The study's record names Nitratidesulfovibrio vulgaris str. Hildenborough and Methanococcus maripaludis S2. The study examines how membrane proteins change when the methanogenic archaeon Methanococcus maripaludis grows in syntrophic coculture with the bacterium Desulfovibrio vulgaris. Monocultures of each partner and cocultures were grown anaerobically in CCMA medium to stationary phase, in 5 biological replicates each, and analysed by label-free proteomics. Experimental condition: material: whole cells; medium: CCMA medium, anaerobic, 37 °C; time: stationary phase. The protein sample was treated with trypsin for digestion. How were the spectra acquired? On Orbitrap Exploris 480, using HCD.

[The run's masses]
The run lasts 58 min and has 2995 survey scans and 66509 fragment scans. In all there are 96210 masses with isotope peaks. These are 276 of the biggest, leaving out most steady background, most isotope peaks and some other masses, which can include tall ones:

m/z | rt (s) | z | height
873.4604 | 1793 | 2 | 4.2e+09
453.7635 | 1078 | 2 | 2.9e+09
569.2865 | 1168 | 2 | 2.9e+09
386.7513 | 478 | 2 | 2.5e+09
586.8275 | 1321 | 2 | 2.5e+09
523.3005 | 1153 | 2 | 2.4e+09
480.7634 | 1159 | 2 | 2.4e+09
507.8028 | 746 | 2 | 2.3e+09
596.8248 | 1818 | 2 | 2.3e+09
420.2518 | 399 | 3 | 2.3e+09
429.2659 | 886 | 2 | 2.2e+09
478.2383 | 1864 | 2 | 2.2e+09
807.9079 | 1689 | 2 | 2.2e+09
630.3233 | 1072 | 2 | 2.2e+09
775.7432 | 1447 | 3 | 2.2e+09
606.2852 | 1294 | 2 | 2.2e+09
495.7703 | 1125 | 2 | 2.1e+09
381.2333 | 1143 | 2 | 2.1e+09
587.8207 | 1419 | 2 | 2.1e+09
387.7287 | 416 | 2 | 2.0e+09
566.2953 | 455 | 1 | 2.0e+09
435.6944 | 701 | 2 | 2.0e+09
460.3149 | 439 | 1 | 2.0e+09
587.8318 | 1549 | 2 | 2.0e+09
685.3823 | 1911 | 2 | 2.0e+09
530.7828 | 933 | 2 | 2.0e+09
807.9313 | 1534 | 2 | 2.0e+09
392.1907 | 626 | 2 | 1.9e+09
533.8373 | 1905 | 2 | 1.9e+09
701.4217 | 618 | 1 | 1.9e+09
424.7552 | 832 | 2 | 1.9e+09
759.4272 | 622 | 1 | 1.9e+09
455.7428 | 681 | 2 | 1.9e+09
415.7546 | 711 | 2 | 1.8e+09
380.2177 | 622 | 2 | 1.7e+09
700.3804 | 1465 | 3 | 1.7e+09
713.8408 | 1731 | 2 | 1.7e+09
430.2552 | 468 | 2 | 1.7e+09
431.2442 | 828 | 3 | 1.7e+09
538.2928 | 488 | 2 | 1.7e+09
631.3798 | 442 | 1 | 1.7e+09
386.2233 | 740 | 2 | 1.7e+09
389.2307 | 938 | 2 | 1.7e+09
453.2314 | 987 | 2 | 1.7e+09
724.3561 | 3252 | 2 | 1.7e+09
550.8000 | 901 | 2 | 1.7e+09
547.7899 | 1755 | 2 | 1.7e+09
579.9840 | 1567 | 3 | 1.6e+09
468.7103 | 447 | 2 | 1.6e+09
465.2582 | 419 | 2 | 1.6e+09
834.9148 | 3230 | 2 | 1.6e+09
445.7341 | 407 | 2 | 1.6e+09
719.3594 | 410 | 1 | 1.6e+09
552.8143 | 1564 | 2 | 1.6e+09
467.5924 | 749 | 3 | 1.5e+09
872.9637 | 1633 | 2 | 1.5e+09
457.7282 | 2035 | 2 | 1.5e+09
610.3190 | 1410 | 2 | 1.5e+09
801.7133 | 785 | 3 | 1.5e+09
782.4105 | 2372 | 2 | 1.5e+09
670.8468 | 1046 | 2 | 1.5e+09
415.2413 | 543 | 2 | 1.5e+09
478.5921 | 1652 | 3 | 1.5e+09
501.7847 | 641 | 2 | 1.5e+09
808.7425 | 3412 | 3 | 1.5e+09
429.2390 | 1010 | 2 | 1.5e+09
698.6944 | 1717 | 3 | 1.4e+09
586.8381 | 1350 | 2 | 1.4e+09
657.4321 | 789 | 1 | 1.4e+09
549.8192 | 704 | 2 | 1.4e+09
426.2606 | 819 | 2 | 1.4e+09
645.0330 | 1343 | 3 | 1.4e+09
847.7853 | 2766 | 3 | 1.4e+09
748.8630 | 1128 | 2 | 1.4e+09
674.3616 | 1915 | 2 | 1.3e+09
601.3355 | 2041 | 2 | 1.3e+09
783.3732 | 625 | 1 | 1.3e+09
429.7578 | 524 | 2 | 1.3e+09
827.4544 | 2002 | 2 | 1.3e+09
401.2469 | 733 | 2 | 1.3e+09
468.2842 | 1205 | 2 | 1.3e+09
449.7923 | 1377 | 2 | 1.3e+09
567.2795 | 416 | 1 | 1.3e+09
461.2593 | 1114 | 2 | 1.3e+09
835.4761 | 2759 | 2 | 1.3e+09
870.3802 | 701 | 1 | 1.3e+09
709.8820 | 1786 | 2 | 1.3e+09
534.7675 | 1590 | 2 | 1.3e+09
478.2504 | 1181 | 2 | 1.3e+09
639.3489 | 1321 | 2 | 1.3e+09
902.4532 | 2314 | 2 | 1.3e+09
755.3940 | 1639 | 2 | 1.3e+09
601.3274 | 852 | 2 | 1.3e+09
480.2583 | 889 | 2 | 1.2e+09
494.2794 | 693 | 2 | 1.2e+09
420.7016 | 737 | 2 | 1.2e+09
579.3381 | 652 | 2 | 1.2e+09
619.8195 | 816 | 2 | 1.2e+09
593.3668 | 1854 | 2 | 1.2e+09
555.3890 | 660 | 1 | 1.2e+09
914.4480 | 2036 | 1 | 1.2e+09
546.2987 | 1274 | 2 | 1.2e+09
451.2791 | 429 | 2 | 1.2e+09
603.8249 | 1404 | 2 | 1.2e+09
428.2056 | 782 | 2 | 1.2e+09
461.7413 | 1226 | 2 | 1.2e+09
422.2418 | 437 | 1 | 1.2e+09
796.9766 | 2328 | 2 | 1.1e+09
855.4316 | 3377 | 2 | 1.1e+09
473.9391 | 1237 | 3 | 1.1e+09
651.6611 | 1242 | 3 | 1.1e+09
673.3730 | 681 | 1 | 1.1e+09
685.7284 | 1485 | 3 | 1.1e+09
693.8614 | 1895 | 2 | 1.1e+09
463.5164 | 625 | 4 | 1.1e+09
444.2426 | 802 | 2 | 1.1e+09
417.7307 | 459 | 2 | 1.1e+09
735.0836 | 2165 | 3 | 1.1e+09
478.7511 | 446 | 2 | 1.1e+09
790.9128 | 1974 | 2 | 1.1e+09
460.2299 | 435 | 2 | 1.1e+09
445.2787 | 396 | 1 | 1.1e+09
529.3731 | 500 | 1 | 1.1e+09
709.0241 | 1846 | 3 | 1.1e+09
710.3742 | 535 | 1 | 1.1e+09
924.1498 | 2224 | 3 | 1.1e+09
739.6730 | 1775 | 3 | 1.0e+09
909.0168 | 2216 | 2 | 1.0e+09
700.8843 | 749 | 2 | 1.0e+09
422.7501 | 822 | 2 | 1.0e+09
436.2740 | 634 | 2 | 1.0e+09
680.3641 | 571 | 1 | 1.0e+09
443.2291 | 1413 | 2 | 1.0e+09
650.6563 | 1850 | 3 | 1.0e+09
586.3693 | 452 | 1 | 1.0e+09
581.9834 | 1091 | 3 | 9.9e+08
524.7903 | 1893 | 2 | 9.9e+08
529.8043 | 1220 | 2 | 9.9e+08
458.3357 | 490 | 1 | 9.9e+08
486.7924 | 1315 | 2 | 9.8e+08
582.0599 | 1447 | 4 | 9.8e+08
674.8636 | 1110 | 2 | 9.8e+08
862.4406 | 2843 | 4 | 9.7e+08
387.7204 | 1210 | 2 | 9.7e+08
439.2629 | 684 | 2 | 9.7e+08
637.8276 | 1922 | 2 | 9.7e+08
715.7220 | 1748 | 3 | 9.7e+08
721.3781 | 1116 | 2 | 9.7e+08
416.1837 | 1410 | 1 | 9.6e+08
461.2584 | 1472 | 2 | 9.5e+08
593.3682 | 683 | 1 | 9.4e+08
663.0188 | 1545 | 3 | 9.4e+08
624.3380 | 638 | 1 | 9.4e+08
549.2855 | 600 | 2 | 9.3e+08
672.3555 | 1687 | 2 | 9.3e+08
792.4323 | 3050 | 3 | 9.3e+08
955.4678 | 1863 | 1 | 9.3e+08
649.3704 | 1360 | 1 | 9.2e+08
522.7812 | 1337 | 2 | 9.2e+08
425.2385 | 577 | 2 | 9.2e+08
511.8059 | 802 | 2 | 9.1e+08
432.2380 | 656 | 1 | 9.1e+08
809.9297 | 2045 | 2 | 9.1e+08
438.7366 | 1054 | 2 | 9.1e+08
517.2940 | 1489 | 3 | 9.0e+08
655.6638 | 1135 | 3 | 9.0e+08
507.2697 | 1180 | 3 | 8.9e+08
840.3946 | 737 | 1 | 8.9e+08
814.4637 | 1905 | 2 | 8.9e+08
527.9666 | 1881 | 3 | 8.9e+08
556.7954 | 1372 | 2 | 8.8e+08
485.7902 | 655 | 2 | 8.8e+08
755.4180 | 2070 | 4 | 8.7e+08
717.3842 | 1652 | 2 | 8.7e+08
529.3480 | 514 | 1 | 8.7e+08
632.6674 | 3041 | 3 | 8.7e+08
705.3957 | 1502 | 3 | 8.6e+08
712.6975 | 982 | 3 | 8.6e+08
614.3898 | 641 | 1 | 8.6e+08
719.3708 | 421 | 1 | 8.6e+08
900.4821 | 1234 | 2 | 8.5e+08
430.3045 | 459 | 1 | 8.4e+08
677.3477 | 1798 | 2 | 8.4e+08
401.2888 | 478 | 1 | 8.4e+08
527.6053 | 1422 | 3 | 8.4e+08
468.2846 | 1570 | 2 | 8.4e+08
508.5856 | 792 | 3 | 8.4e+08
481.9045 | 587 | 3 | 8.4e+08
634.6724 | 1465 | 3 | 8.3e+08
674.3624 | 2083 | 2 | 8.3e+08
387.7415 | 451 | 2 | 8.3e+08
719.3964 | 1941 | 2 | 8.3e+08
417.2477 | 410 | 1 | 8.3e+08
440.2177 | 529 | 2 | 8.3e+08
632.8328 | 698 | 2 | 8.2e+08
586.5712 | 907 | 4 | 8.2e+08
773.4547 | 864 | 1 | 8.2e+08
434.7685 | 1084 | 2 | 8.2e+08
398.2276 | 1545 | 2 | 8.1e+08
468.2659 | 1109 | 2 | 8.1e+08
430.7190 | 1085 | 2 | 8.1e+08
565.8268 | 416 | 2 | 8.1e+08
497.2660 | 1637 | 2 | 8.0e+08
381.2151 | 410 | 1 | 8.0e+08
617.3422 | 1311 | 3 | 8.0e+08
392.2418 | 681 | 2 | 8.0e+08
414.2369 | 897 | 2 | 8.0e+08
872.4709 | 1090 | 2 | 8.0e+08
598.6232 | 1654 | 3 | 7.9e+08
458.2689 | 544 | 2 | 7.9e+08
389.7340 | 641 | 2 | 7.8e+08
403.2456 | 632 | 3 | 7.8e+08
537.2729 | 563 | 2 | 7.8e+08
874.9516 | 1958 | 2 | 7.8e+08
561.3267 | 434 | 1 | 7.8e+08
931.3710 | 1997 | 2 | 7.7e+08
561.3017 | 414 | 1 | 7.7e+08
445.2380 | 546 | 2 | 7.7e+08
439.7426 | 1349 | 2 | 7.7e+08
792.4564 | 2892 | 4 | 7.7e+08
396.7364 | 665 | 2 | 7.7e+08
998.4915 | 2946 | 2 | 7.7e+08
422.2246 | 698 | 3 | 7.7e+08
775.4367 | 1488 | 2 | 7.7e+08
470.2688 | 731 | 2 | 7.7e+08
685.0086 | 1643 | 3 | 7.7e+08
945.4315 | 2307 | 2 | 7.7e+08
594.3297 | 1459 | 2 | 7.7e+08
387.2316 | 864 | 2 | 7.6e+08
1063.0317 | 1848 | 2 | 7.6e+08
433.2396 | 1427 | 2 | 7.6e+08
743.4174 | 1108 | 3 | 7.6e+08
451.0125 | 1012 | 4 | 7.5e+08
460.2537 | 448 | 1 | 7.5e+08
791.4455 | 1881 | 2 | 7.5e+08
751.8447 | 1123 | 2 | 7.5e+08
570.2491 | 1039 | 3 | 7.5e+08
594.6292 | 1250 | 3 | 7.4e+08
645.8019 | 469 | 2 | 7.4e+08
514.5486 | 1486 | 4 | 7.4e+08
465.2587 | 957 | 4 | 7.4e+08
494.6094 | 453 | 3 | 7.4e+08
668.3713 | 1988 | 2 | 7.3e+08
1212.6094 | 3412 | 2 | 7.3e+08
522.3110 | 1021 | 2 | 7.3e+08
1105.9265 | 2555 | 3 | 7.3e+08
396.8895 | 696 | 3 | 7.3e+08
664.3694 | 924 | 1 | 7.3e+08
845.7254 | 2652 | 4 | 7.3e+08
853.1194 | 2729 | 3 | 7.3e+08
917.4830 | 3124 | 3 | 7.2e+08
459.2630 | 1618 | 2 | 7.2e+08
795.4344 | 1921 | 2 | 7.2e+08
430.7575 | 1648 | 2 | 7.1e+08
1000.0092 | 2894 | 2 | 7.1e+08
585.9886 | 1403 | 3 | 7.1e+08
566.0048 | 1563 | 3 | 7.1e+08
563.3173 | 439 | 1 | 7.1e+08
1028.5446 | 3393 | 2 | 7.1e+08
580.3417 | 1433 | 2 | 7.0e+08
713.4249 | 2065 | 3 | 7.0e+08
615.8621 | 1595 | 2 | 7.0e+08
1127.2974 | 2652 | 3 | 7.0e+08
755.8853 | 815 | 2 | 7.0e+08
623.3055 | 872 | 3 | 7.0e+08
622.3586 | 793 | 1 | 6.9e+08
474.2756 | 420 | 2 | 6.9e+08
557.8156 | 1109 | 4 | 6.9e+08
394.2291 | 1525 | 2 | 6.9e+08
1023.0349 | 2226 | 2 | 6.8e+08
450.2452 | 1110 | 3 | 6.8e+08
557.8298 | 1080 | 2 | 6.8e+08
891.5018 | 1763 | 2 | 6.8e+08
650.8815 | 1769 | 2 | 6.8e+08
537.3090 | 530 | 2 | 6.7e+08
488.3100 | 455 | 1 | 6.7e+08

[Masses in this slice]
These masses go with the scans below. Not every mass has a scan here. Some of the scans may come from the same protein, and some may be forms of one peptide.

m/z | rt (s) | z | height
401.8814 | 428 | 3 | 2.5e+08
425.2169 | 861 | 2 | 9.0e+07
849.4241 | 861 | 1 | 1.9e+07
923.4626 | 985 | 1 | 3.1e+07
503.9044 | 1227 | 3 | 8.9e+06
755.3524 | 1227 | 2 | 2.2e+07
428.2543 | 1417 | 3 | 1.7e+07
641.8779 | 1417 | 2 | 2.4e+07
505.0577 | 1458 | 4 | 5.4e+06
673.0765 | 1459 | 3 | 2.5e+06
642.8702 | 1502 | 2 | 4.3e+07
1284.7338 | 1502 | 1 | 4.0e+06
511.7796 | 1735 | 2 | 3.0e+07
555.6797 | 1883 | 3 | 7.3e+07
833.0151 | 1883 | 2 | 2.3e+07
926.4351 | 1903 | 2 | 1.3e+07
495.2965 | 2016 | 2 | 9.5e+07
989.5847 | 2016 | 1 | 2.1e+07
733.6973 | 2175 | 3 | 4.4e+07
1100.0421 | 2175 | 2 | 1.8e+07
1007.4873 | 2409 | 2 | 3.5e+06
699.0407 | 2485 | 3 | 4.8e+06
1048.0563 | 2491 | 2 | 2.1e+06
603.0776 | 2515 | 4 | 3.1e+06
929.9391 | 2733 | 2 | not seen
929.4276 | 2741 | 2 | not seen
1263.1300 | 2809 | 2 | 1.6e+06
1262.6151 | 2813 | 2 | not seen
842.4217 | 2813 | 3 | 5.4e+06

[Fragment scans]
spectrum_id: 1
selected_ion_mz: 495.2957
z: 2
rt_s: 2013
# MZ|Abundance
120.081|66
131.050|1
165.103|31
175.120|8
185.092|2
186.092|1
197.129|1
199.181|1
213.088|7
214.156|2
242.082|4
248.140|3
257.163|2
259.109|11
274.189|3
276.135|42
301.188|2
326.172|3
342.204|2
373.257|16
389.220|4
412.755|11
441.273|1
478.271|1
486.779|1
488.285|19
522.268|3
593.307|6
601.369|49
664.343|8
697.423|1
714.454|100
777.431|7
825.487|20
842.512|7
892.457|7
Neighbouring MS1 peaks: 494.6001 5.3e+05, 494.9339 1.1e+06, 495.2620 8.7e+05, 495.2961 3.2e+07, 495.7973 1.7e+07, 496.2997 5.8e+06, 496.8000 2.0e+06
Assignments:
y1 175.120
y2 274.189
y3 373.257
y4 488.285
y5 601.369
y5++ 301.188
y6 714.454
y7 842.512
b2 276.135
b3 389.220
y2-NH3 257.163
y6-NH3 697.423
y7-NH3 825.487
y7-H2O++ 412.755
b2-NH3 259.109
a2 248.140
precursor-NH3++ 486.779
internal ILD 342.204
internal ILDV 441.273
immonium F 120.081
Peptide candidates:
1. FQILDVVR | 99%
From: Thiamine pyrophosphate-requiring enzyme (DVU_3293, Q725Y1, Nitratidesulfovibrio vulgaris)

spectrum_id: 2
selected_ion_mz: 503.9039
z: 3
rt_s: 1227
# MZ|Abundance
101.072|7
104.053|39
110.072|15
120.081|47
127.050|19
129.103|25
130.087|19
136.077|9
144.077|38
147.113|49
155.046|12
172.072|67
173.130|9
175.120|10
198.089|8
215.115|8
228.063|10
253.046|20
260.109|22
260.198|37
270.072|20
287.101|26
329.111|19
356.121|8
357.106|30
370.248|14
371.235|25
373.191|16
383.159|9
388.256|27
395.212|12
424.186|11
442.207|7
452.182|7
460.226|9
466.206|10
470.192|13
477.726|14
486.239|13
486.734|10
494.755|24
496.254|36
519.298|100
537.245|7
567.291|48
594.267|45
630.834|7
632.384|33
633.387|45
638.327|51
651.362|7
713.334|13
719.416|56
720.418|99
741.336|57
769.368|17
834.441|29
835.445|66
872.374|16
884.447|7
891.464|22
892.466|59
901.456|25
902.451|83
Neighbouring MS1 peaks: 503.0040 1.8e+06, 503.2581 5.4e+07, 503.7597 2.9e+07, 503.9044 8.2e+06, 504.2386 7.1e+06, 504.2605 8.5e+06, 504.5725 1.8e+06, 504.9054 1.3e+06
Assignments:
y1 175.120
y3 395.212
y4 496.254
y5 567.291
y6 638.327
y7 769.368
b3++ 198.089
b4 466.206
b5 537.245
b6 594.267
b7 741.336
b8 872.374
y2-NH3 215.115
immonium Q 101.072
immonium M 104.053
immonium H 110.072
immonium F 120.081
immonium Y 136.077
Peptide candidates:
1. HEQAAGFMAATYGR | 99%
From: Thiamine pyrophosphate-requiring enzyme (DVU_3293, Q725Y1, Nitratidesulfovibrio vulgaris)
Probably co-isolated: NGDSLMQIK [z=2] - y1 147.113, b2 172.072, y2 260.198, b3 287.101, y3 388.256, y4 519.298, y5 632.384, y6 719.416, y7 834.441, y8 891.464

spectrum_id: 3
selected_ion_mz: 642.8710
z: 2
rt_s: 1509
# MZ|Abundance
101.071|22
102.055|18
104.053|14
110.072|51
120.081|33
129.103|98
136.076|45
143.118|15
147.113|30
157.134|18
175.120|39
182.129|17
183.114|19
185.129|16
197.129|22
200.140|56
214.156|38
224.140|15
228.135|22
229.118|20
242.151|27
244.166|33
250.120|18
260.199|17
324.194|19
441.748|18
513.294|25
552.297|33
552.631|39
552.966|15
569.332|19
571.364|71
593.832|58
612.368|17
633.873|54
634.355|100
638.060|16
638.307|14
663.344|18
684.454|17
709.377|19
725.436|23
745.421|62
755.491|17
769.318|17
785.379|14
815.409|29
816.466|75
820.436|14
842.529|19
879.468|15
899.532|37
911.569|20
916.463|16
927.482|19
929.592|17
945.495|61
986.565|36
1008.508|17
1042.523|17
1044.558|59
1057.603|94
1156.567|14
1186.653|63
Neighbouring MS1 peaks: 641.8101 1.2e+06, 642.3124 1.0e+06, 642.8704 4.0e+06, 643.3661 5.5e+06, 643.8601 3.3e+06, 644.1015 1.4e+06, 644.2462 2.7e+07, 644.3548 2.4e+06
Assignments:
y1 175.120
y5 571.364
y7 755.491
y9 899.532
y10 986.565
y11 1057.603
b2 228.135
a1 101.071
a2 200.140
precursor-H2O++ 633.873
precursor-NH3++ 634.355
Peptide candidates:
1. QVASGSAIPSLVR | 99%
From: Thiamine pyrophosphate-requiring enzyme (DVU_3293, Q725Y1, Nitratidesulfovibrio vulgaris)

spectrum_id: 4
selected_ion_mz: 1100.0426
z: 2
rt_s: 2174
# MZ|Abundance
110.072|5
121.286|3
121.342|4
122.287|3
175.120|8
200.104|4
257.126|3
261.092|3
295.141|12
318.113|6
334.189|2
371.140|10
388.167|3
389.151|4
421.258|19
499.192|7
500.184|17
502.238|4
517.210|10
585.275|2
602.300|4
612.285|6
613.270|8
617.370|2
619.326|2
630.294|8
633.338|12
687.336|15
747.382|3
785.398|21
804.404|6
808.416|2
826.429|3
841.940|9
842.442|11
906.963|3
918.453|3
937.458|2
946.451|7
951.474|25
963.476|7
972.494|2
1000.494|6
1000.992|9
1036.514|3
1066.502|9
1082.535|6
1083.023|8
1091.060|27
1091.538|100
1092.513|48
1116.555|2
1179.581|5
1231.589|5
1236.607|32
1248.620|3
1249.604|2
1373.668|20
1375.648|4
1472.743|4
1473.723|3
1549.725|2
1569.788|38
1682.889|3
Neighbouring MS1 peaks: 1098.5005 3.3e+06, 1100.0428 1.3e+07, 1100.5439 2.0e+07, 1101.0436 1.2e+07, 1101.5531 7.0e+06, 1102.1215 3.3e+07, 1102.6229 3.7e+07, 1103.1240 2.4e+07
Assignments:
y1 175.120
y3 421.258
y5 633.338
y6 747.382
y7 804.404
y8 951.474
y9 1066.502
y10 1179.581
y11 1236.607
y12 1373.668
y12++ 687.336
y13 1472.743
y14 1569.788
y14++ 785.398
y15++ 841.940
y18++ 1000.494
b2 200.104
b3 257.126
b4 388.167
b5 517.210
b6 630.294
b9 963.476
b12 1248.620
b4-NH3 371.140
b5-NH3 500.184
b6-H2O 612.285
b6-NH3 613.270
b9-NH3 946.451
b10-NH3++ 502.238
b11-NH3 1116.555
b12-NH3 1231.589
b15-NH3 1549.725
a6 602.300
precursor-NH3++ 1091.538
internal ME 261.092
internal GME 318.113
internal PVH 334.189
internal AGME 389.151
internal PVHGLD 619.326
immonium H 110.072
y15++ isotope 842.442
y18++ isotope 1000.992
Peptide candidates:
1. QAGMELPVHGLDFGNPDFVR | 99%
From: Thiamine pyrophosphate-requiring enzyme (DVU_3293, Q725Y1, Nitratidesulfovibrio vulgaris)

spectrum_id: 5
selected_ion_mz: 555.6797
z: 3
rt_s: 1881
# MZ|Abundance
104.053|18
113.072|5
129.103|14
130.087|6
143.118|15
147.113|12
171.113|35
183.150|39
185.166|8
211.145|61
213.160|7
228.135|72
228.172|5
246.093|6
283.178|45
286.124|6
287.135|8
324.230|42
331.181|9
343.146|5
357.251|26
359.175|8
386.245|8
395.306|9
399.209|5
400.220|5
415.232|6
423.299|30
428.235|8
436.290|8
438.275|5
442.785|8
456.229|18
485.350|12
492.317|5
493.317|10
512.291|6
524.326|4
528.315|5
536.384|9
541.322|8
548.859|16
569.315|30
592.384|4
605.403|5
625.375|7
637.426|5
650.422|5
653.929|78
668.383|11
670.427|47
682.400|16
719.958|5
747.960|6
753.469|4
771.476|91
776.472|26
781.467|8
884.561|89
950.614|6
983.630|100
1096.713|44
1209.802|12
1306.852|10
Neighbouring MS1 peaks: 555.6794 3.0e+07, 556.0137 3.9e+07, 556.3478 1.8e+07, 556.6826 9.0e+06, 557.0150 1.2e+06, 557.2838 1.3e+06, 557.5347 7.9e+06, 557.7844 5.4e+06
Assignments:
y1 147.113
y3 357.251
y4 485.350
y6 670.427
y7 771.476
y7++ 386.245
y8 884.561
y8++ 442.785
y9 983.630
y9++ 492.317
y10 1096.713
y10++ 548.859
y11 1209.802
y11++ 605.403
y12 1306.852
y12++ 653.929
y14++ 747.960
y15++ 776.472
b2 171.113
b3 228.135
b4 359.175
b5 456.229
b6 569.315
b7 682.400
b8 781.467
y1-H2O 129.103
y1-NH3 130.087
y7-H2O 753.469
a2 143.118
a4 331.181
a5 428.235
a6 541.322
internal PL-CO 183.150
internal IV-CO 185.166
internal PL 211.145
internal IV 213.160
internal GGM 246.093
internal GMP 286.124
internal TGQ 287.135
internal PLI 324.230
internal GGMP 343.146
internal GMPL 399.209
internal ITGQ 400.220
internal TGQK 415.232
internal PLIV 423.299
internal PLIVI 536.384
immonium M 104.053
Peptide candidates:
1. LGGMPLIVITGQKPIK | 99%
From: Thiamine pyrophosphate-requiring enzyme (DVU_3293, Q725Y1, Nitratidesulfovibrio vulgaris)

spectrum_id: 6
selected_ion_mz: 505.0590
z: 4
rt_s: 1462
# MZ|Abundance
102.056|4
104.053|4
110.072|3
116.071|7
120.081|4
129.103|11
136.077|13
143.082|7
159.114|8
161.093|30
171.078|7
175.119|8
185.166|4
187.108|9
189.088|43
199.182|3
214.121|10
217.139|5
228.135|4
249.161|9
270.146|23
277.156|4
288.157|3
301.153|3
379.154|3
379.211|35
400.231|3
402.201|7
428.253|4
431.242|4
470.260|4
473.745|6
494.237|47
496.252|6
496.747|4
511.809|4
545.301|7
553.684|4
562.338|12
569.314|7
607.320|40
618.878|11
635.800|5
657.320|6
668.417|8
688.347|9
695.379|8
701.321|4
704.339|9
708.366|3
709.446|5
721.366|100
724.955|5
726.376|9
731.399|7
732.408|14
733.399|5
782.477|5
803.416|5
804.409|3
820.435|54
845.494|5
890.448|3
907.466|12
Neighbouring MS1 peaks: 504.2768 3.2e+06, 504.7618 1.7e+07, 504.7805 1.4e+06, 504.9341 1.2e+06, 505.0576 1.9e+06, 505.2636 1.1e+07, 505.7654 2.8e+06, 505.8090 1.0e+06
Against scan 5, the neutral mass is about 352.19 Da heavier. Shared peaks include that scan's b3 and b6. Moved by the same mass, divided by the ion's charge: scan 5's y3 to 709.446 (y6 here), y7++ to 562.338 (y10++ here), y8++ to 618.878 (y11++ here), y9++ to 668.417 (y12++ here), y10++ to 724.955 (y13++ here).
Assignments:
y6 709.446
y9++ 511.809
y10++ 562.338
y11++ 618.878
y12++ 668.417
y13++ 724.955
y15+++ 553.684
b3 228.135
b6 569.314
y1-H2O 129.103
immonium M 104.053
immonium H 110.072
Peptide candidates:
1. LGGMPLIVITGQKPIKHSK | 90%
From: Thiamine pyrophosphate-requiring enzyme (DVU_3293, Q725Y1, Nitratidesulfovibrio vulgaris)
Probably co-isolated: TSVNLDGFR [z=2] - y1 175.119, b2 189.088, b3 288.157, y3 379.211, b4 402.201, y4 494.237, y5 607.320, y6 721.366, y7 820.435, y8 907.466

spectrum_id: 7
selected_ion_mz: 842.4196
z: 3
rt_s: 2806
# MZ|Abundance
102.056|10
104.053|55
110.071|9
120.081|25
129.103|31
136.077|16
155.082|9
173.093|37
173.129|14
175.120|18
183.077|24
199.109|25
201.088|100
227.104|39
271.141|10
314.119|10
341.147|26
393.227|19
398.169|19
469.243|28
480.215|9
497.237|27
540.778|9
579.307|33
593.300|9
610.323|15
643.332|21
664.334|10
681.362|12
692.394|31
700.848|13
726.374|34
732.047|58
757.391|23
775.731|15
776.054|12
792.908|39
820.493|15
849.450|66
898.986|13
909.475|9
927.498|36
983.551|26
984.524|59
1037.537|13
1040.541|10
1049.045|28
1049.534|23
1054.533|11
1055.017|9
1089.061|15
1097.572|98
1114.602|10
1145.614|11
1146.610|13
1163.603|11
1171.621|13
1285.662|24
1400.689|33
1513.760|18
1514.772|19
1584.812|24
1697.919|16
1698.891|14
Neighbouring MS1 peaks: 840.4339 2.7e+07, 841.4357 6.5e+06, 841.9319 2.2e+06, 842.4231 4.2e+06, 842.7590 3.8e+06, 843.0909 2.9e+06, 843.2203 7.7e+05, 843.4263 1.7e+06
Assignments:
y1 175.120
y3 393.227
y4 579.307
y5 692.394
y6 820.493
y7 983.551
y8 1114.602
y9 1171.621
y10 1285.662
y10++ 643.332
y11 1400.689
y11++ 700.848
y12 1513.760
y12++ 757.391
y13 1584.812
y13++ 792.908
y14 1697.919
y14++ 849.450
y15++ 898.986
y16++ 927.498
y17++ 984.524
y18++ 1049.045
y19++ 1097.572
y19+++ 732.047
y20+++ 775.731
b2 201.088
y18-NH3++ 1040.541
y19-NH3++ 1089.061
b2-H2O 183.077
b3-H2O 314.119
a1 102.056
a2 173.093
internal PE-CO 199.109
internal PE 227.104
internal NGV 271.141
internal PEN 341.147
internal PENG 398.169
internal PENGV 497.237
internal PENGVL 610.323
immonium M 104.053
immonium F 120.081
immonium Y 136.077
y12 isotope 1514.772
Peptide candidates:
1. EAMPENGVLALDNGMYKLWFAR | 99%
From: Thiamine pyrophosphate-requiring enzyme (DVU_3293, Q725Y1, Nitratidesulfovibrio vulgaris)

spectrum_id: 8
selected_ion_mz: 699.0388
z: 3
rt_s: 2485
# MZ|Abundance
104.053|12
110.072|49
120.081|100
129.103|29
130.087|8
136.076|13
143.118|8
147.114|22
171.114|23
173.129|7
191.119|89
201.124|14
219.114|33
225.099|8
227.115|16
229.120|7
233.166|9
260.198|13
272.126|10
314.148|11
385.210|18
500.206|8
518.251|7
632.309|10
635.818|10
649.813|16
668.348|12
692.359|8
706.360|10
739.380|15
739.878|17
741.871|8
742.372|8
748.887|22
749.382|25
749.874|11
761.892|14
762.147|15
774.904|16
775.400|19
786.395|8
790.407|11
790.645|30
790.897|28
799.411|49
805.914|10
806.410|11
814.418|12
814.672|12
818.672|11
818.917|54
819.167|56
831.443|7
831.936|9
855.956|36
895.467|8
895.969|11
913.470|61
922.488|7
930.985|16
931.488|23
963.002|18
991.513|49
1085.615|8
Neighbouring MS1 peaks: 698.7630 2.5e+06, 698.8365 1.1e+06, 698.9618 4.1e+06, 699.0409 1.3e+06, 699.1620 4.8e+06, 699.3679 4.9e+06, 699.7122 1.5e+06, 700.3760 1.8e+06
Assignments:
y1 147.114
y2 260.198
y6 668.348
y13++ 748.887
y14++ 799.411
y15++ 855.956
y16++ 913.470
y17++ 963.002
y18++ 991.513
b2 171.114
b4 385.210
y1-H2O 129.103
y1-NH3 130.087
y13-H2O++ 739.878
y14-H2O++ 790.407
y14-NH3++ 790.897
a2 143.118
internal GVD 272.126
immonium M 104.053
immonium Y 136.076
y13++ isotope 749.382
Peptide candidates:
1. LGVDLTVMVLRDDGYGMIK | 99%
From: Thiamine pyrophosphate-requiring enzyme (DVU_3293, Q725Y1, Nitratidesulfovibrio vulgaris)

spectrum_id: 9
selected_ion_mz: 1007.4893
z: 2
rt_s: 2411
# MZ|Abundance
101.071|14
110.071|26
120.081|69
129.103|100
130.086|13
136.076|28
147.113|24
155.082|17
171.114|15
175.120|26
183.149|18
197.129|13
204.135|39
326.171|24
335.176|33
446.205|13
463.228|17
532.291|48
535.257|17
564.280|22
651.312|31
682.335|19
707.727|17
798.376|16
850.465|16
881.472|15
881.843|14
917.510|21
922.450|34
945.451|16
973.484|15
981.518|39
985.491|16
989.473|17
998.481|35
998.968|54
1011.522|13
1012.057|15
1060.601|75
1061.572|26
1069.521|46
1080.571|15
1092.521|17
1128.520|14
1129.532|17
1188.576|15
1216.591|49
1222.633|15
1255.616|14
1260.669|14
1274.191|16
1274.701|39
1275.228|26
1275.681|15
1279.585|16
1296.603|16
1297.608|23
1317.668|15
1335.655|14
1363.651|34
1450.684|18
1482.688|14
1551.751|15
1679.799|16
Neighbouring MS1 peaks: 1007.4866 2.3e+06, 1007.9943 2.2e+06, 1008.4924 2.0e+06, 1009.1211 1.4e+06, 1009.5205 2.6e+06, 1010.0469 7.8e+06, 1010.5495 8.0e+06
Assignments:
y1 147.113
y2 204.135
y3 335.176
y4 463.228
y5 564.280
y6 651.312
y7 798.376
y8 945.451
y9 1092.521
y13 1482.688
b4 532.291
b8 922.450
b9 1069.521
b9++ 535.257
b10 1216.591
b11 1363.651
b11++ 682.335
b12 1450.684
b13 1551.751
b14 1679.799
y1-H2O 129.103
y1-NH3 130.086
y4-NH3 446.205
a11 1335.655
precursor-H2O++ 998.481
precursor-NH3++ 998.968
immonium Q 101.071
immonium F 120.081
Peptide candidates:
1. RFIDTTGMFFFSTQMGK | 99%
From: Thiamine pyrophosphate-requiring enzyme (DVU_3293, Q725Y1, Nitratidesulfovibrio vulgaris)

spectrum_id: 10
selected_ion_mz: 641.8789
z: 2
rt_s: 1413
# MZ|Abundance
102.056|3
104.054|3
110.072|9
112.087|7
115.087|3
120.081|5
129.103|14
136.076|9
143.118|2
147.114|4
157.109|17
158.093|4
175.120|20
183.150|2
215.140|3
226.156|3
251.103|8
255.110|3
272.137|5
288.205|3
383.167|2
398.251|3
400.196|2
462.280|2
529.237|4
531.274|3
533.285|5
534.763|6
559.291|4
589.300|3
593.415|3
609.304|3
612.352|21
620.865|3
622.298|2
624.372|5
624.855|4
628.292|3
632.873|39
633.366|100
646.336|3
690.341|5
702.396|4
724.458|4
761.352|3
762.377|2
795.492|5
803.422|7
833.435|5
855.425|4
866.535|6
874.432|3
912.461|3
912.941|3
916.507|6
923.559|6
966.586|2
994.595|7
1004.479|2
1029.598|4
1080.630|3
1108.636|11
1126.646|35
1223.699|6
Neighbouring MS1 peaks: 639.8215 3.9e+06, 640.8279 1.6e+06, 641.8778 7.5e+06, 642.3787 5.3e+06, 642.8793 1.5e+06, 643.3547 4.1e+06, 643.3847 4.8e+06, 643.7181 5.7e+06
Assignments:
y1 175.120
y7 690.341
y8 803.422
y9 916.507
y10 1029.598
y11 1126.646
b5 593.415
b6 724.458
b7 795.492
b7++ 398.251
b8 866.535
b9 923.559
b9++ 462.280
b10 994.595
b11 1108.636
y1-H2O 157.109
y1-NH3 158.093
y2-NH3 272.137
y4-NH3 400.196
precursor-H2O++ 632.873
precursor-NH3++ 633.366
immonium M 104.054
immonium R-NH3 112.087
Peptide candidates:
1. RPLLLMAAGANR | 99%
From: Thiamine pyrophosphate-requiring enzyme (DVU_3293, Q725Y1, Nitratidesulfovibrio vulgaris)

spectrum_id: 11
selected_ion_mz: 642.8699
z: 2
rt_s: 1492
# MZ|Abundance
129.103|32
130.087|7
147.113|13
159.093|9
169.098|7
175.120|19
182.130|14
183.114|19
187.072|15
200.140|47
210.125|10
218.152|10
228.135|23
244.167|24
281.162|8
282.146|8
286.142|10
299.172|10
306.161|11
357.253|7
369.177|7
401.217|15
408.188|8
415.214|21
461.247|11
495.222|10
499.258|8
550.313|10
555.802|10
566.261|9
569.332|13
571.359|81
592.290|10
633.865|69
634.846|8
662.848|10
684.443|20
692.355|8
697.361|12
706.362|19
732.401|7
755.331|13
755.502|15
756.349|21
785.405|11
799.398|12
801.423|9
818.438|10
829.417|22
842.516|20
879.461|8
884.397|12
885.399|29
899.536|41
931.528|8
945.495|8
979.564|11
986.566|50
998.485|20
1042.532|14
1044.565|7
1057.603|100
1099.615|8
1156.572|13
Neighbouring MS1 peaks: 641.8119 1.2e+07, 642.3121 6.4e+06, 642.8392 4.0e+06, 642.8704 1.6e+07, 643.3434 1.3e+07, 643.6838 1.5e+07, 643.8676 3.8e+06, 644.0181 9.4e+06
Same precursor as scan 3 and at about the same time. Shared peaks include scan 3's b2, y1, y5, y9, y10 and y11.
Assignments:
y1 175.120
y5 571.359
y6 684.443
y8 842.516
y9 899.536
y10 986.566
y11 1057.603
b2 228.135
b3 299.172
b2-H2O 210.125
b3-H2O 281.162
b3-NH3 282.146
b4-NH3 369.177
b8-NH3 697.361
a2 200.140
precursor-H2O++ 633.865
Peptide candidates:
1. QVASGSAIPSLVR | 99%
From: Thiamine pyrophosphate-requiring enzyme (DVU_3293, Q725Y1, Nitratidesulfovibrio vulgaris)
Probably co-isolated: RFMKEHPALVDSWLAK [z=3] - y1 147.113, y2 218.152, b5 692.355, y7 818.438, b6 829.417, y8 931.528, y10 1099.615

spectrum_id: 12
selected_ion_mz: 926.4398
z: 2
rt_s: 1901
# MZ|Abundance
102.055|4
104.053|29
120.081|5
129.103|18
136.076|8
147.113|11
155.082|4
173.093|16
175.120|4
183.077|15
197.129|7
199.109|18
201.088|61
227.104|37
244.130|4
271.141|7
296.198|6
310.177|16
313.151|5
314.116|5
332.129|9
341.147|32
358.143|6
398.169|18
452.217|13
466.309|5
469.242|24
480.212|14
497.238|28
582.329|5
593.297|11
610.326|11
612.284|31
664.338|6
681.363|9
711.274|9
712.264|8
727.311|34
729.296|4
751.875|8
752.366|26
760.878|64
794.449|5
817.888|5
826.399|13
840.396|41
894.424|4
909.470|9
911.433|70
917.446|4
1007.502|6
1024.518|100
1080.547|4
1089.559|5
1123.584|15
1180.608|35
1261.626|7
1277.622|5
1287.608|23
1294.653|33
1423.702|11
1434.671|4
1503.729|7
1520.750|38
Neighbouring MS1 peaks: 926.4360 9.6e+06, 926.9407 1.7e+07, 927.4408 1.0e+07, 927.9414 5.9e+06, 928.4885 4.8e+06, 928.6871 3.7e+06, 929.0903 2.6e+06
Compared with scan 7, the neutral mass is about 673.37 Da lighter. Recurring here: that scan's b2. Moved by the same mass: scan 7's y7 to 310.177 (y2 here), y10 to 612.284 (y5 here), y11 to 727.311 (y6 here), y12 to 840.396 (y7 here), y13 to 911.433 (y8 here).
Assignments:
y1 147.113
y2 310.177
y5 612.284
y6 727.311
y7 840.396
y8 911.433
y9 1024.518
y10 1123.584
y11 1180.608
y12 1294.653
y13 1423.702
y14 1520.750
y14++ 760.878
y15++ 826.399
b2 201.088
b3 332.129
b7 729.296
y1-H2O 129.103
y12-NH3 1277.622
y14-NH3 1503.729
y14-H2O++ 751.875
y14-NH3++ 752.366
y15-NH3++ 817.888
b2-H2O 183.077
b3-H2O 314.116
b7-H2O 711.274
b7-NH3 712.264
a1 102.055
a2 173.093
internal PE-CO 199.109
internal PE 227.104
internal NGV 271.141
internal PEN 341.147
internal MPE 358.143
internal PENG 398.169
internal PENGV 497.238
internal PENGVL 610.326
immonium M 104.053
immonium Y 136.076
Peptide candidates:
1. EAMPENGVLALDNGMYK | 99%
From: Thiamine pyrophosphate-requiring enzyme (DVU_3293, Q725Y1, Nitratidesulfovibrio vulgaris)

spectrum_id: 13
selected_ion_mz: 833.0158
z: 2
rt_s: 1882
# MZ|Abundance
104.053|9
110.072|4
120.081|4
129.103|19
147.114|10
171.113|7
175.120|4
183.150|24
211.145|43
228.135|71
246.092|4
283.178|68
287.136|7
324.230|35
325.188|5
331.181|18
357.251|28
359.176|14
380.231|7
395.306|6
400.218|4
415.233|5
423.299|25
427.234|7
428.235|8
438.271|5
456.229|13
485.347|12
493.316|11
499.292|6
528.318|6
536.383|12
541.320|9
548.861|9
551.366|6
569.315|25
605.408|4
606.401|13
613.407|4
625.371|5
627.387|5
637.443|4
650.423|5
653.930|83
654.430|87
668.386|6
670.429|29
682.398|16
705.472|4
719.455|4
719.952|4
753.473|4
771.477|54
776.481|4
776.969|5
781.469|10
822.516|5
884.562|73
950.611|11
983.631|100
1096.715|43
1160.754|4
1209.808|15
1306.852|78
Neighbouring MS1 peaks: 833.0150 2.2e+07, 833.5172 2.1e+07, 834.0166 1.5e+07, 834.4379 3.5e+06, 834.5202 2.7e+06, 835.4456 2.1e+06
The same neutral mass as scan 5, in a different charge state and at about the same time. Shared peaks include scan 5's y8, y9, y10, y10++, y11, y11++, y12 and y12++.
Assignments:
y1 147.114
y3 357.251
y4 485.347
y5 613.407
y6 670.429
y7 771.477
y8 884.562
y9 983.631
y10 1096.715
y10++ 548.861
y11 1209.808
y11++ 605.408
y12 1306.852
y12++ 653.930
y13++ 719.455
b2 171.113
b3 228.135
b4 359.176
b5 456.229
b6 569.315
b7 682.398
b8 781.469
y1-H2O 129.103
y7-H2O 753.473
a4 331.181
a5 428.235
a6 541.320
internal PL-CO 183.150
internal PL 211.145
internal GGM 246.092
internal TGQ 287.136
internal PLI 324.230
internal ITGQ 400.218
internal TGQK 415.233
internal PLIV 423.299
internal PLIVI 536.383
immonium M 104.053
y12++ isotope 654.430
y13++ isotope 719.952
Peptide candidates:
1. LGGMPLIVITGQKPIK | 99%
From: Thiamine pyrophosphate-requiring enzyme (DVU_3293, Q725Y1, Nitratidesulfovibrio vulgaris)

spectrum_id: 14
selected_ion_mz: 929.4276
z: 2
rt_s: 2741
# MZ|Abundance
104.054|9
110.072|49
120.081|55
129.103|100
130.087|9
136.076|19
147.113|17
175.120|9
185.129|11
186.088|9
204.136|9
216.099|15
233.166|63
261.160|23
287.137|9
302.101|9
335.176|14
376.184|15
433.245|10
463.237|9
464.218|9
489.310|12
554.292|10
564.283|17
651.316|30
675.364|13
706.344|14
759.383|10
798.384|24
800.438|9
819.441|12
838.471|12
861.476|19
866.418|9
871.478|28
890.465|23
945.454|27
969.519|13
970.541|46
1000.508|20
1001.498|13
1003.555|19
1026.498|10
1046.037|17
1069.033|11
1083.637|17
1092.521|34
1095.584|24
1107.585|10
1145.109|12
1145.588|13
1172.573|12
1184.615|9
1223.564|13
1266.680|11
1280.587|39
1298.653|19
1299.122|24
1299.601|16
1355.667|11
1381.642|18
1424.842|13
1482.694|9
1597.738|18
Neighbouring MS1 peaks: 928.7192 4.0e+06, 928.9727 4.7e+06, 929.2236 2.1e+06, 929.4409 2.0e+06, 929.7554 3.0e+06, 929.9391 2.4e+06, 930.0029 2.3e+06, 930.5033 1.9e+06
Against scan 9, the neutral mass is about 156.12 Da lighter. Shared peaks include scan 9's y3, y4, y5, y6, y7, y8, y9 and y13.
Assignments:
y1 147.113
y2 204.136
y3 335.176
y4 463.237
y5 564.283
y6 651.316
y7 798.384
y8 945.454
y9 1092.521
y10 1223.564
y11 1280.587
y12 1381.642
y13 1482.694
b2 261.160
b3 376.184
y1-H2O 129.103
y1-NH3 130.087
a2 233.166
immonium M 104.054
immonium F 120.081
Peptide candidates:
1. FIDTTGMFFFSTQMGK | 90%
From: Thiamine pyrophosphate-requiring enzyme (DVU_3293, Q725Y1, Nitratidesulfovibrio vulgaris)
Probably co-isolated: KYGDEILALLGTADDHPVLHEMWHMSDLFTKK [z=4] - b4 464.218, b6 706.344, y7 838.471, b8 890.465, b9 1003.555

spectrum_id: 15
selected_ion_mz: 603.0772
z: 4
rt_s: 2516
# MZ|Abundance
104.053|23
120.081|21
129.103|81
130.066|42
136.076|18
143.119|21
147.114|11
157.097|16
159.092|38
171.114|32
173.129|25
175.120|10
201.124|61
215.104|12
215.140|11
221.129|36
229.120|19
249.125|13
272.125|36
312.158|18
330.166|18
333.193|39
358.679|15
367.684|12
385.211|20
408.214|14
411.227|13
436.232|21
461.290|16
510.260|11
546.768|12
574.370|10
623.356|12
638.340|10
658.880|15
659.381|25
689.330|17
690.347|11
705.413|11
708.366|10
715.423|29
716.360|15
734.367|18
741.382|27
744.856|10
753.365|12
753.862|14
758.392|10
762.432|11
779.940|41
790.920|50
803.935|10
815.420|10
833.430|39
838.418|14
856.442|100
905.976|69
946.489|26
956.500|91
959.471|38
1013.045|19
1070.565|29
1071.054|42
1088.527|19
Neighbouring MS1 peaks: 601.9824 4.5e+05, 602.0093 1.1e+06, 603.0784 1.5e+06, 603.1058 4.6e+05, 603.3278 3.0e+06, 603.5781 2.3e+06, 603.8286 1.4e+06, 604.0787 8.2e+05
Relative to scan 8, the neutral mass is about 314.19 Da heavier. The peaks in common include scan 8's b2, b4 and y1. Moved by the same mass, divided by the ion's charge: scan 8's y2 to 574.370 (y4 here), y13++ to 905.976 (y15++ here), y14++ to 956.500 (y16++ here), y15++ to 1013.045 (y17++ here), y16++ to 1070.565 (y18++ here).
Assignments:
y1 147.114
y2 333.193
y3 461.290
y4 574.370
y5 705.413
y6 762.432
y12++ 741.382
y13++ 790.920
y14++ 856.442
y15++ 905.976
y16++ 956.500
y17++ 1013.045
y18++ 1070.565
b2 171.114
b4 385.211
y1-H2O 129.103
b15-H2O++ 815.420
a2 143.119
internal GV 157.097
internal TV-CO 173.129
internal TV 201.124
internal VD 215.104
internal LT 215.140
internal DL 229.120
internal GVD 272.125
internal DLT-H2O 312.158
internal DLT 330.166
immonium M 104.053
immonium Y 136.076
immonium W 159.092
Peptide candidates:
1. LGVDLTVMVLRDDGYGMIKWK | 99%
From: Thiamine pyrophosphate-requiring enzyme (DVU_3293, Q725Y1, Nitratidesulfovibrio vulgaris)

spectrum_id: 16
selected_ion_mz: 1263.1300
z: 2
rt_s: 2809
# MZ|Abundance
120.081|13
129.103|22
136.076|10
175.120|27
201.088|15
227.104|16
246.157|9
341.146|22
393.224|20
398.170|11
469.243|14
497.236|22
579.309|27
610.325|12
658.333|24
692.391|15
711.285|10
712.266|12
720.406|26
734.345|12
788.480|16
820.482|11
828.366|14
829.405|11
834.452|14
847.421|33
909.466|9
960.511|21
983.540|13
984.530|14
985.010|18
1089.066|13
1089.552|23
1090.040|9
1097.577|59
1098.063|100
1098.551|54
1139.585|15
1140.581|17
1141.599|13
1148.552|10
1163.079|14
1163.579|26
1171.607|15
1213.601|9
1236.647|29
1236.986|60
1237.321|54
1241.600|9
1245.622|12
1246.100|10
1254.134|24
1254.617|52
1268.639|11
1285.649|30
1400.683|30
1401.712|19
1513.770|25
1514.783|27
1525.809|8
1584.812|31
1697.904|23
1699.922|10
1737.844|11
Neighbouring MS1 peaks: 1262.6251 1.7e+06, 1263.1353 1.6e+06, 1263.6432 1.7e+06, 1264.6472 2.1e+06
The same neutral mass as scan 7, in a different charge state and at about the same time. The peaks in common include that scan's y9, y10, y11, y12, y13, y14, y17++ and y19++.
Assignments:
y1 175.120
y2 246.157
y3 393.224
y4 579.309
y5 692.391
y6 820.482
y7 983.540
y9 1171.607
y10 1285.649
y11 1400.683
y12 1513.770
y13 1584.812
y14 1697.904
y17++ 984.530
y19++ 1097.577
y20++ 1163.079
b2 201.088
b8 828.366
y10-NH3 1268.639
y19-NH3++ 1089.066
b7-H2O 711.285
b7-NH3 712.266
precursor-H2O++ 1254.134
precursor-NH3++ 1254.617
internal PEN 341.146
internal PENG 398.170
internal PENGV 497.236
internal PENGVL 610.325
immonium F 120.081
immonium Y 136.076
y20++ isotope 1163.579
y12 isotope 1514.783
Peptide candidates:
1. EAMPENGVLALDNGMYKLWFAR | 99%
From: Thiamine pyrophosphate-requiring enzyme (DVU_3293, Q725Y1, Nitratidesulfovibrio vulgaris)

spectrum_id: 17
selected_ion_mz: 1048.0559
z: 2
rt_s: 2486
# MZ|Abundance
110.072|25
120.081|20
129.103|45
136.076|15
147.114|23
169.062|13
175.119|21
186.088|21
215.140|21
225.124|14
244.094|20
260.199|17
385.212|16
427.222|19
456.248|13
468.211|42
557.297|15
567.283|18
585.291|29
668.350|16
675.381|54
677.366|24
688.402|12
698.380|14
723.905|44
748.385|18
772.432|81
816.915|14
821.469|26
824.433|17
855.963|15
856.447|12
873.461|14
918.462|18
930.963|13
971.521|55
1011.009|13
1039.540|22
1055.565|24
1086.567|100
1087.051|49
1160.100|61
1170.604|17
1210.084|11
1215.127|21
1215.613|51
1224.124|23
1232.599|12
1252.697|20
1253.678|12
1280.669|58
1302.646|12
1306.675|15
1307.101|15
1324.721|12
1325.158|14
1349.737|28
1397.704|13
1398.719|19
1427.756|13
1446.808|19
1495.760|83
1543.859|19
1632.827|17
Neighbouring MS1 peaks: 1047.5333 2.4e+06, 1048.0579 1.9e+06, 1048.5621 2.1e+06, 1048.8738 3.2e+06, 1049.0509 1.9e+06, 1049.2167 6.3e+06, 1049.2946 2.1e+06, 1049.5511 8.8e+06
Same neutral mass as scan 8, at another charge and at about the same time. The peaks in common include scan 8's b4, y1, y2, y6 and y15++.
Assignments:
y1 147.114
y2 260.199
y6 668.350
y12 1397.704
y15++ 855.963
b4 385.212
b13 1427.756
b15++ 824.433
b17++ 918.462
y1-H2O 129.103
precursor-NH3++ 1039.540
immonium Y 136.076
y12 isotope 1398.719
Peptide candidates:
1. LGVDLTVMVLRDDGYGMIK | 90%
From: Thiamine pyrophosphate-requiring enzyme (DVU_3293, Q725Y1, Nitratidesulfovibrio vulgaris)
Probably co-isolated: GQPSFDKQYLRDWLSAQPWDKTPPPPALPADVIAETR [z=4] - y1 175.119, b2 186.088, y6 688.402, y9 971.521, y12 1252.697, y14 1446.808, y15 1543.859

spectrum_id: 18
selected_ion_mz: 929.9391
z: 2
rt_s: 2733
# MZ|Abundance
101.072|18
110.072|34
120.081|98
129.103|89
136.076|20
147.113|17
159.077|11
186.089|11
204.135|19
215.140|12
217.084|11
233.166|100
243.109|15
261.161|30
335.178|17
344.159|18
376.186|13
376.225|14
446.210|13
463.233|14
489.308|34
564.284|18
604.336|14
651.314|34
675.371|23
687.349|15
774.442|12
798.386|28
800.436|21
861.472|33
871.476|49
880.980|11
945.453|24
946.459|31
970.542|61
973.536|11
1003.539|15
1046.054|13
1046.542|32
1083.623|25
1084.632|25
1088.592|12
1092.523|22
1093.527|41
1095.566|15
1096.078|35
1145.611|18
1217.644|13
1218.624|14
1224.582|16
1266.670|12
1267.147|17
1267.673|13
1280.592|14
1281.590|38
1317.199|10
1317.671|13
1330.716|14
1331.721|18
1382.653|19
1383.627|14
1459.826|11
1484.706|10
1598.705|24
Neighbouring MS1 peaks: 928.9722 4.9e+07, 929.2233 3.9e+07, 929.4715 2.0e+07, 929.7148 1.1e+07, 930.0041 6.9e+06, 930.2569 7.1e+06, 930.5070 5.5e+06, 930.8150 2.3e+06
Assignments:
y1 147.113
y2 204.135
y3 335.178
y4 463.233
y5 564.284
y6 651.314
y7 798.386
y8 945.453
y9 1092.523
y11 1280.592
b2 261.161
b3 376.186
y1-H2O 129.103
y4-NH3 446.210
a2 233.166
immonium Q 101.072
immonium F 120.081
y8 isotope 946.459
y9 isotope 1093.527
y11 isotope 1281.590
Peptide candidates:
1. FIDTTGMFFFSTQMGK as its M+1 isotope | 99%
From: Thiamine pyrophosphate-requiring enzyme (DVU_3293, Q725Y1, Nitratidesulfovibrio vulgaris)

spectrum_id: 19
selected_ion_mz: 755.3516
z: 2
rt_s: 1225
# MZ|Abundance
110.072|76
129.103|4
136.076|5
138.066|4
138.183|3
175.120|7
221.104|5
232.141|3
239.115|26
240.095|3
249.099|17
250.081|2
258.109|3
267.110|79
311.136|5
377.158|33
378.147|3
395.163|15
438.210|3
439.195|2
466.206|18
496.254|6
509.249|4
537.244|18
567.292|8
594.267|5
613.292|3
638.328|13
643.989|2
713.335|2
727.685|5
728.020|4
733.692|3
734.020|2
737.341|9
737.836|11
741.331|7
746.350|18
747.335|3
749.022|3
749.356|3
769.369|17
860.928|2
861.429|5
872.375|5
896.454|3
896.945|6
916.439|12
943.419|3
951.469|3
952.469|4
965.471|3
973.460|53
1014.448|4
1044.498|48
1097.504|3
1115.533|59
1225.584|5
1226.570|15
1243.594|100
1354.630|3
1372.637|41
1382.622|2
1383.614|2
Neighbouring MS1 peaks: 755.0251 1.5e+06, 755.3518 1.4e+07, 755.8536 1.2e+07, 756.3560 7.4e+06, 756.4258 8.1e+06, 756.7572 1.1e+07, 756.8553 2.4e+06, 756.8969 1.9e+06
The same neutral mass as scan 2, at another charge and at about the same time. Recurring here: that scan's b6, b7, b8, y1, y4, y5, y6 and y7.
Assignments:
y1 175.120
y2 232.141
y4 496.254
y5 567.292
y6 638.328
y7 769.369
y8 916.439
y9 973.460
y10 1044.498
y11 1115.533
y12 1243.594
y13 1372.637
b2 267.110
b4 466.206
b5 537.244
b6 594.267
b7 741.331
b8 872.375
b9 943.419
b10 1014.448
y12-H2O 1225.584
y12-NH3 1226.570
y12-H2O++ 613.292
y13-H2O 1354.630
b2-H2O 249.099
b3-H2O 377.158
a2 239.115
a4 438.210
a5 509.249
a7 713.335
precursor-H2O++ 746.350
internal EQ 258.109
immonium H 110.072
immonium Y 136.076
Peptide candidates:
1. HEQAAGFMAATYGR | 99%
From: Thiamine pyrophosphate-requiring enzyme (DVU_3293, Q725Y1, Nitratidesulfovibrio vulgaris)

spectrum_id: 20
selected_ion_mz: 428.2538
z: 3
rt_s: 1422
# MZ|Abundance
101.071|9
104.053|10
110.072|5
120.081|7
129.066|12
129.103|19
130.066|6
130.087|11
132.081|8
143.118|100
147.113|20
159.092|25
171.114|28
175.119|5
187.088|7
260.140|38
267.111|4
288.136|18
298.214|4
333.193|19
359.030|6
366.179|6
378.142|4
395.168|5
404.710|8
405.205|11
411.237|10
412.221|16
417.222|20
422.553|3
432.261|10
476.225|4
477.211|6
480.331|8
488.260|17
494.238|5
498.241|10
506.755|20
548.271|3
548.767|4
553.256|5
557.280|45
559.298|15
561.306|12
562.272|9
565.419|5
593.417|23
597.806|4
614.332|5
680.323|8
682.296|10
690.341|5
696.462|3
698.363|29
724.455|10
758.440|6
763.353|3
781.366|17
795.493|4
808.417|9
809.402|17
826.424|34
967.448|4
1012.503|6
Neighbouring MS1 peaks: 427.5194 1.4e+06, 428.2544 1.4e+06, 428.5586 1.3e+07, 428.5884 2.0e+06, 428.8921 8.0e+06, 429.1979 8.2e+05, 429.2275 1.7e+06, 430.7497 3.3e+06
The same neutral mass as scan 10, in a different charge state and at about the same time. Shared peaks include that scan's b5, b6, b7, y1 and y7.
Assignments:
y1 175.119
y4 417.222
y5 488.260
y6 559.298
y7 690.341
b4 480.331
b5 593.417
b6 724.455
b7 795.493
a5 565.419
a6 696.462
immonium M 104.053
Peptide candidates:
1. RPLLLMAAGANR | 90%
From: Thiamine pyrophosphate-requiring enzyme (DVU_3293, Q725Y1, Nitratidesulfovibrio vulgaris)
Probably co-isolated: AVTWQHEVWK [z=3] - y1 147.113, b2 171.114, y2 333.193, y3 432.261, y4 561.306, y5 698.363, y6 826.424, y7 1012.503

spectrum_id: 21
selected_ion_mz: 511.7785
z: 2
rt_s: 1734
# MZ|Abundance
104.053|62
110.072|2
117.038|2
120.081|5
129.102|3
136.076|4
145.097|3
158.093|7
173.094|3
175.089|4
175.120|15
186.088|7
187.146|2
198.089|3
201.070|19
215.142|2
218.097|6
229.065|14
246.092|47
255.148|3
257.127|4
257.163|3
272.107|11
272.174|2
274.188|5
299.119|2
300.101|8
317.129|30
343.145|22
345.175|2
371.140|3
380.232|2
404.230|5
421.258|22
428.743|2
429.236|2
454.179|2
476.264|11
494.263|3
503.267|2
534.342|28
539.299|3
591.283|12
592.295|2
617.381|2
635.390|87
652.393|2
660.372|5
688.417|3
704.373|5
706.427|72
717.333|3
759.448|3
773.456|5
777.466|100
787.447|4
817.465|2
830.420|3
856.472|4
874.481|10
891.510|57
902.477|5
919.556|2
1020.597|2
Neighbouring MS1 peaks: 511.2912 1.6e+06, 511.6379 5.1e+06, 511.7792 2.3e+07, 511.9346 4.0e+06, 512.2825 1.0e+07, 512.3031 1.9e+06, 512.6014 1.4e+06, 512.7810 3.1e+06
Assignments:
y1 175.120
y2 274.188
y3 421.258
y4 534.342
y5 635.390
y6 706.427
y7 777.466
y8 891.510
b2 246.092
b3 317.129
y1-NH3 158.093
y2-NH3 257.163
y3-NH3 404.230
y5-H2O 617.381
y6-H2O 688.417
y7-H2O 759.448
y7-H2O++ 380.232
y8-NH3 874.481
b2-NH3 229.065
b3-H2O 299.119
b3-NH3 300.101
b4-NH3 371.140
b8-H2O 830.420
a2 218.097
precursor-NH3++ 503.267
internal AT-CO 145.097
internal AT 173.094
internal NA 186.088
internal TL-CO 187.146
internal TL 215.142
internal NAA 257.127
immonium M 104.053
immonium F 120.081
Peptide candidates:
1. MNAATLFVR | 99%
From: Thiamine pyrophosphate-requiring enzyme (DVU_3293, Q725Y1, Nitratidesulfovibrio vulgaris)

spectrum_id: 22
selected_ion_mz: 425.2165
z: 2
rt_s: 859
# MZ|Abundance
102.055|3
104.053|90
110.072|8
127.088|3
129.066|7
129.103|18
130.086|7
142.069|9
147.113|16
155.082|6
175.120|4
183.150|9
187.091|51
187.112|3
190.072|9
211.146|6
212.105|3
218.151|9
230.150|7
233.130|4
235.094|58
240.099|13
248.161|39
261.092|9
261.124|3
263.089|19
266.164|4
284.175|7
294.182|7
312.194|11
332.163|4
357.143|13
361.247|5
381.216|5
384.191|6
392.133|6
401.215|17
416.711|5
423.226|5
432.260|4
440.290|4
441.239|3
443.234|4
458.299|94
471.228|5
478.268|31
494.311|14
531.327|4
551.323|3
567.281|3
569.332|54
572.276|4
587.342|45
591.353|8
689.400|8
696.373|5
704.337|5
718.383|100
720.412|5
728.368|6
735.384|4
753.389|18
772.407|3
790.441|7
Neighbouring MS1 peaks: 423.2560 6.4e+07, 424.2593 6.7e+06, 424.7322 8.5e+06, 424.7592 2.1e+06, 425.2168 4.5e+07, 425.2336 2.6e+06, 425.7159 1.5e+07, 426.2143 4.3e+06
Assignments:
y1 147.113
y2 248.161
y3 361.247
y4 458.299
y5 587.342
y6 718.383
b2 263.089
b3 392.133
y1-H2O 129.103
y1-NH3 130.086
y2-H2O 230.150
y4-H2O 440.290
y5-H2O 569.332
a2 235.094
internal PI-CO 183.150
internal PI 211.146
internal ME 261.092
internal PIT-H2O 294.182
internal PIT 312.194
internal EPIT 441.239
internal MEPI 471.228
immonium E 102.055
immonium M 104.053
Peptide candidates:
1. MMEPITK | 99%
From: Thiamine pyrophosphate-requiring enzyme (DVU_3293, Q725Y1, Nitratidesulfovibrio vulgaris)

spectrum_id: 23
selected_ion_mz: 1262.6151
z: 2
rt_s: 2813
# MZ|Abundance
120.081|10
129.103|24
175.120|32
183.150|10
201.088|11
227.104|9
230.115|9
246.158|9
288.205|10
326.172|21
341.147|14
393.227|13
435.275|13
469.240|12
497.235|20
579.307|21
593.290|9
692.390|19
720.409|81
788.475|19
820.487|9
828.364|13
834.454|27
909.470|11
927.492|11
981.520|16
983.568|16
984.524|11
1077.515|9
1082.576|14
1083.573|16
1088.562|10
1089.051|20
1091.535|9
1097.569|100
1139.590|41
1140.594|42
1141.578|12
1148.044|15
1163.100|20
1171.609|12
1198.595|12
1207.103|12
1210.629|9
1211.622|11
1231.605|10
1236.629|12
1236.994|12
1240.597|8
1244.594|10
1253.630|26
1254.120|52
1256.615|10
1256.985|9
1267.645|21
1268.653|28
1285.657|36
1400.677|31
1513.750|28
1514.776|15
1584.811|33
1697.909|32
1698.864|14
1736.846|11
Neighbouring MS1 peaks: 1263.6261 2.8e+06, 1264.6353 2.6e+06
Compared with scan 7, this peptide measures about 1.02 Da lighter. The peaks in common include scan 7's y6, y9, y10, y11, y12, y13, y14 and y16++.
Assignments:
y1 175.120
y2 246.158
y3 393.227
y4 579.307
y5 692.390
y6 820.487
y9 1171.609
y10 1285.657
y11 1400.677
y12 1513.750
y13 1584.811
y14 1697.909
y16++ 927.492
y19++ 1089.051
b2 201.088
y8-NH3 1097.569
immonium F 120.081
Peptide candidates:
1. EAM[Oxidation]PEN[Ammonia-loss]GVLALDNGMYKLWFAR | 55%
2. something else | 45%
From: Thiamine pyrophosphate-requiring enzyme (DVU_3293, Q725Y1, Nitratidesulfovibrio vulgaris), if the peptide is right

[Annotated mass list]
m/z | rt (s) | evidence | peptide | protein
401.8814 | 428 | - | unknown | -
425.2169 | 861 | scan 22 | MMEPITK | Thiamine pyrophosphate-requiring enzyme (Q725Y1)
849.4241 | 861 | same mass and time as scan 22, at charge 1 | MMEPITK | Thiamine pyrophosphate-requiring enzyme (Q725Y1)
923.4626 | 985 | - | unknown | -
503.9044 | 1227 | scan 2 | HEQAAGFMAATYGR | Thiamine pyrophosphate-requiring enzyme (Q725Y1)
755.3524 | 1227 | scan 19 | HEQAAGFMAATYGR | Thiamine pyrophosphate-requiring enzyme (Q725Y1)
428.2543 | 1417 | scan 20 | RPLLLMAAGANR | Thiamine pyrophosphate-requiring enzyme (Q725Y1)
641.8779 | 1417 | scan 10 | RPLLLMAAGANR | Thiamine pyrophosphate-requiring enzyme (Q725Y1)
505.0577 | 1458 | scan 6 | LGGMPLIVITGQKPIKHSK | Thiamine pyrophosphate-requiring enzyme (Q725Y1)
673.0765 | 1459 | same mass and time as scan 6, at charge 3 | LGGMPLIVITGQKPIKHSK | Thiamine pyrophosphate-requiring enzyme (Q725Y1)
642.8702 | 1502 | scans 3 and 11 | QVASGSAIPSLVR | Thiamine pyrophosphate-requiring enzyme (Q725Y1)
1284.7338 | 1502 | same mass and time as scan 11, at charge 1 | QVASGSAIPSLVR | Thiamine pyrophosphate-requiring enzyme (Q725Y1)
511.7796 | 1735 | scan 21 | MNAATLFVR | Thiamine pyrophosphate-requiring enzyme (Q725Y1)
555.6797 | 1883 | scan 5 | LGGMPLIVITGQKPIK | Thiamine pyrophosphate-requiring enzyme (Q725Y1)
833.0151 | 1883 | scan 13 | LGGMPLIVITGQKPIK | Thiamine pyrophosphate-requiring enzyme (Q725Y1)
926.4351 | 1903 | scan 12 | EAMPENGVLALDNGMYK | Thiamine pyrophosphate-requiring enzyme (Q725Y1)
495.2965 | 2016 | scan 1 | FQILDVVR | Thiamine pyrophosphate-requiring enzyme (Q725Y1)
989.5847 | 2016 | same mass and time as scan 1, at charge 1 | FQILDVVR | Thiamine pyrophosphate-requiring enzyme (Q725Y1)
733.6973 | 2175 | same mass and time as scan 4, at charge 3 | QAGMELPVHGLDFGNPDFVR | Thiamine pyrophosphate-requiring enzyme (Q725Y1)
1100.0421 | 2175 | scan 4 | QAGMELPVHGLDFGNPDFVR | Thiamine pyrophosphate-requiring enzyme (Q725Y1)
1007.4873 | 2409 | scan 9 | RFIDTTGMFFFSTQMGK | Thiamine pyrophosphate-requiring enzyme (Q725Y1)
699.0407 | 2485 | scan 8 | LGVDLTVMVLRDDGYGMIK | Thiamine pyrophosphate-requiring enzyme (Q725Y1)
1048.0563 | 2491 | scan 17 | LGVDLTVMVLRDDGYGMIK | Thiamine pyrophosphate-requiring enzyme (Q725Y1)
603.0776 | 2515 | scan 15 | LGVDLTVMVLRDDGYGMIKWK | Thiamine pyrophosphate-requiring enzyme (Q725Y1)
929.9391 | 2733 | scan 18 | FIDTTGMFFFSTQMGK as its M+1 isotope | Thiamine pyrophosphate-requiring enzyme (Q725Y1)
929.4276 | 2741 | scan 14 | FIDTTGMFFFSTQMGK | Thiamine pyrophosphate-requiring enzyme (Q725Y1)
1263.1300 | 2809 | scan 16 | EAMPENGVLALDNGMYKLWFAR | Thiamine pyrophosphate-requiring enzyme (Q725Y1)
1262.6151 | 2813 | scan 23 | EAM[Oxidation]PEN[Ammonia-loss]GVLALDNGMYKLWFAR (uncertain) | Thiamine pyrophosphate-requiring enzyme (Q725Y1), if the peptide is right
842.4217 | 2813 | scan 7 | EAMPENGVLALDNGMYKLWFAR | Thiamine pyrophosphate-requiring enzyme (Q725Y1)

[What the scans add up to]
- Scans 1, 2, 3, 4, 5, 6, 7, 8, 9, 10, 11, 12, 13, 14, 15, 16, 17, 18, 19, 20, 21 and 22: 15 peptides of Thiamine pyrophosphate-requiring enzyme (DVU_3293, Q725Y1, Nitratidesulfovibrio vulgaris). These scans cover residues 1-9, 46-59, 87-105, 109-123, 127-139, 198-209, 218-234, 368-389 and 449-489 of its 547 residues. Scan 23 may belong here too.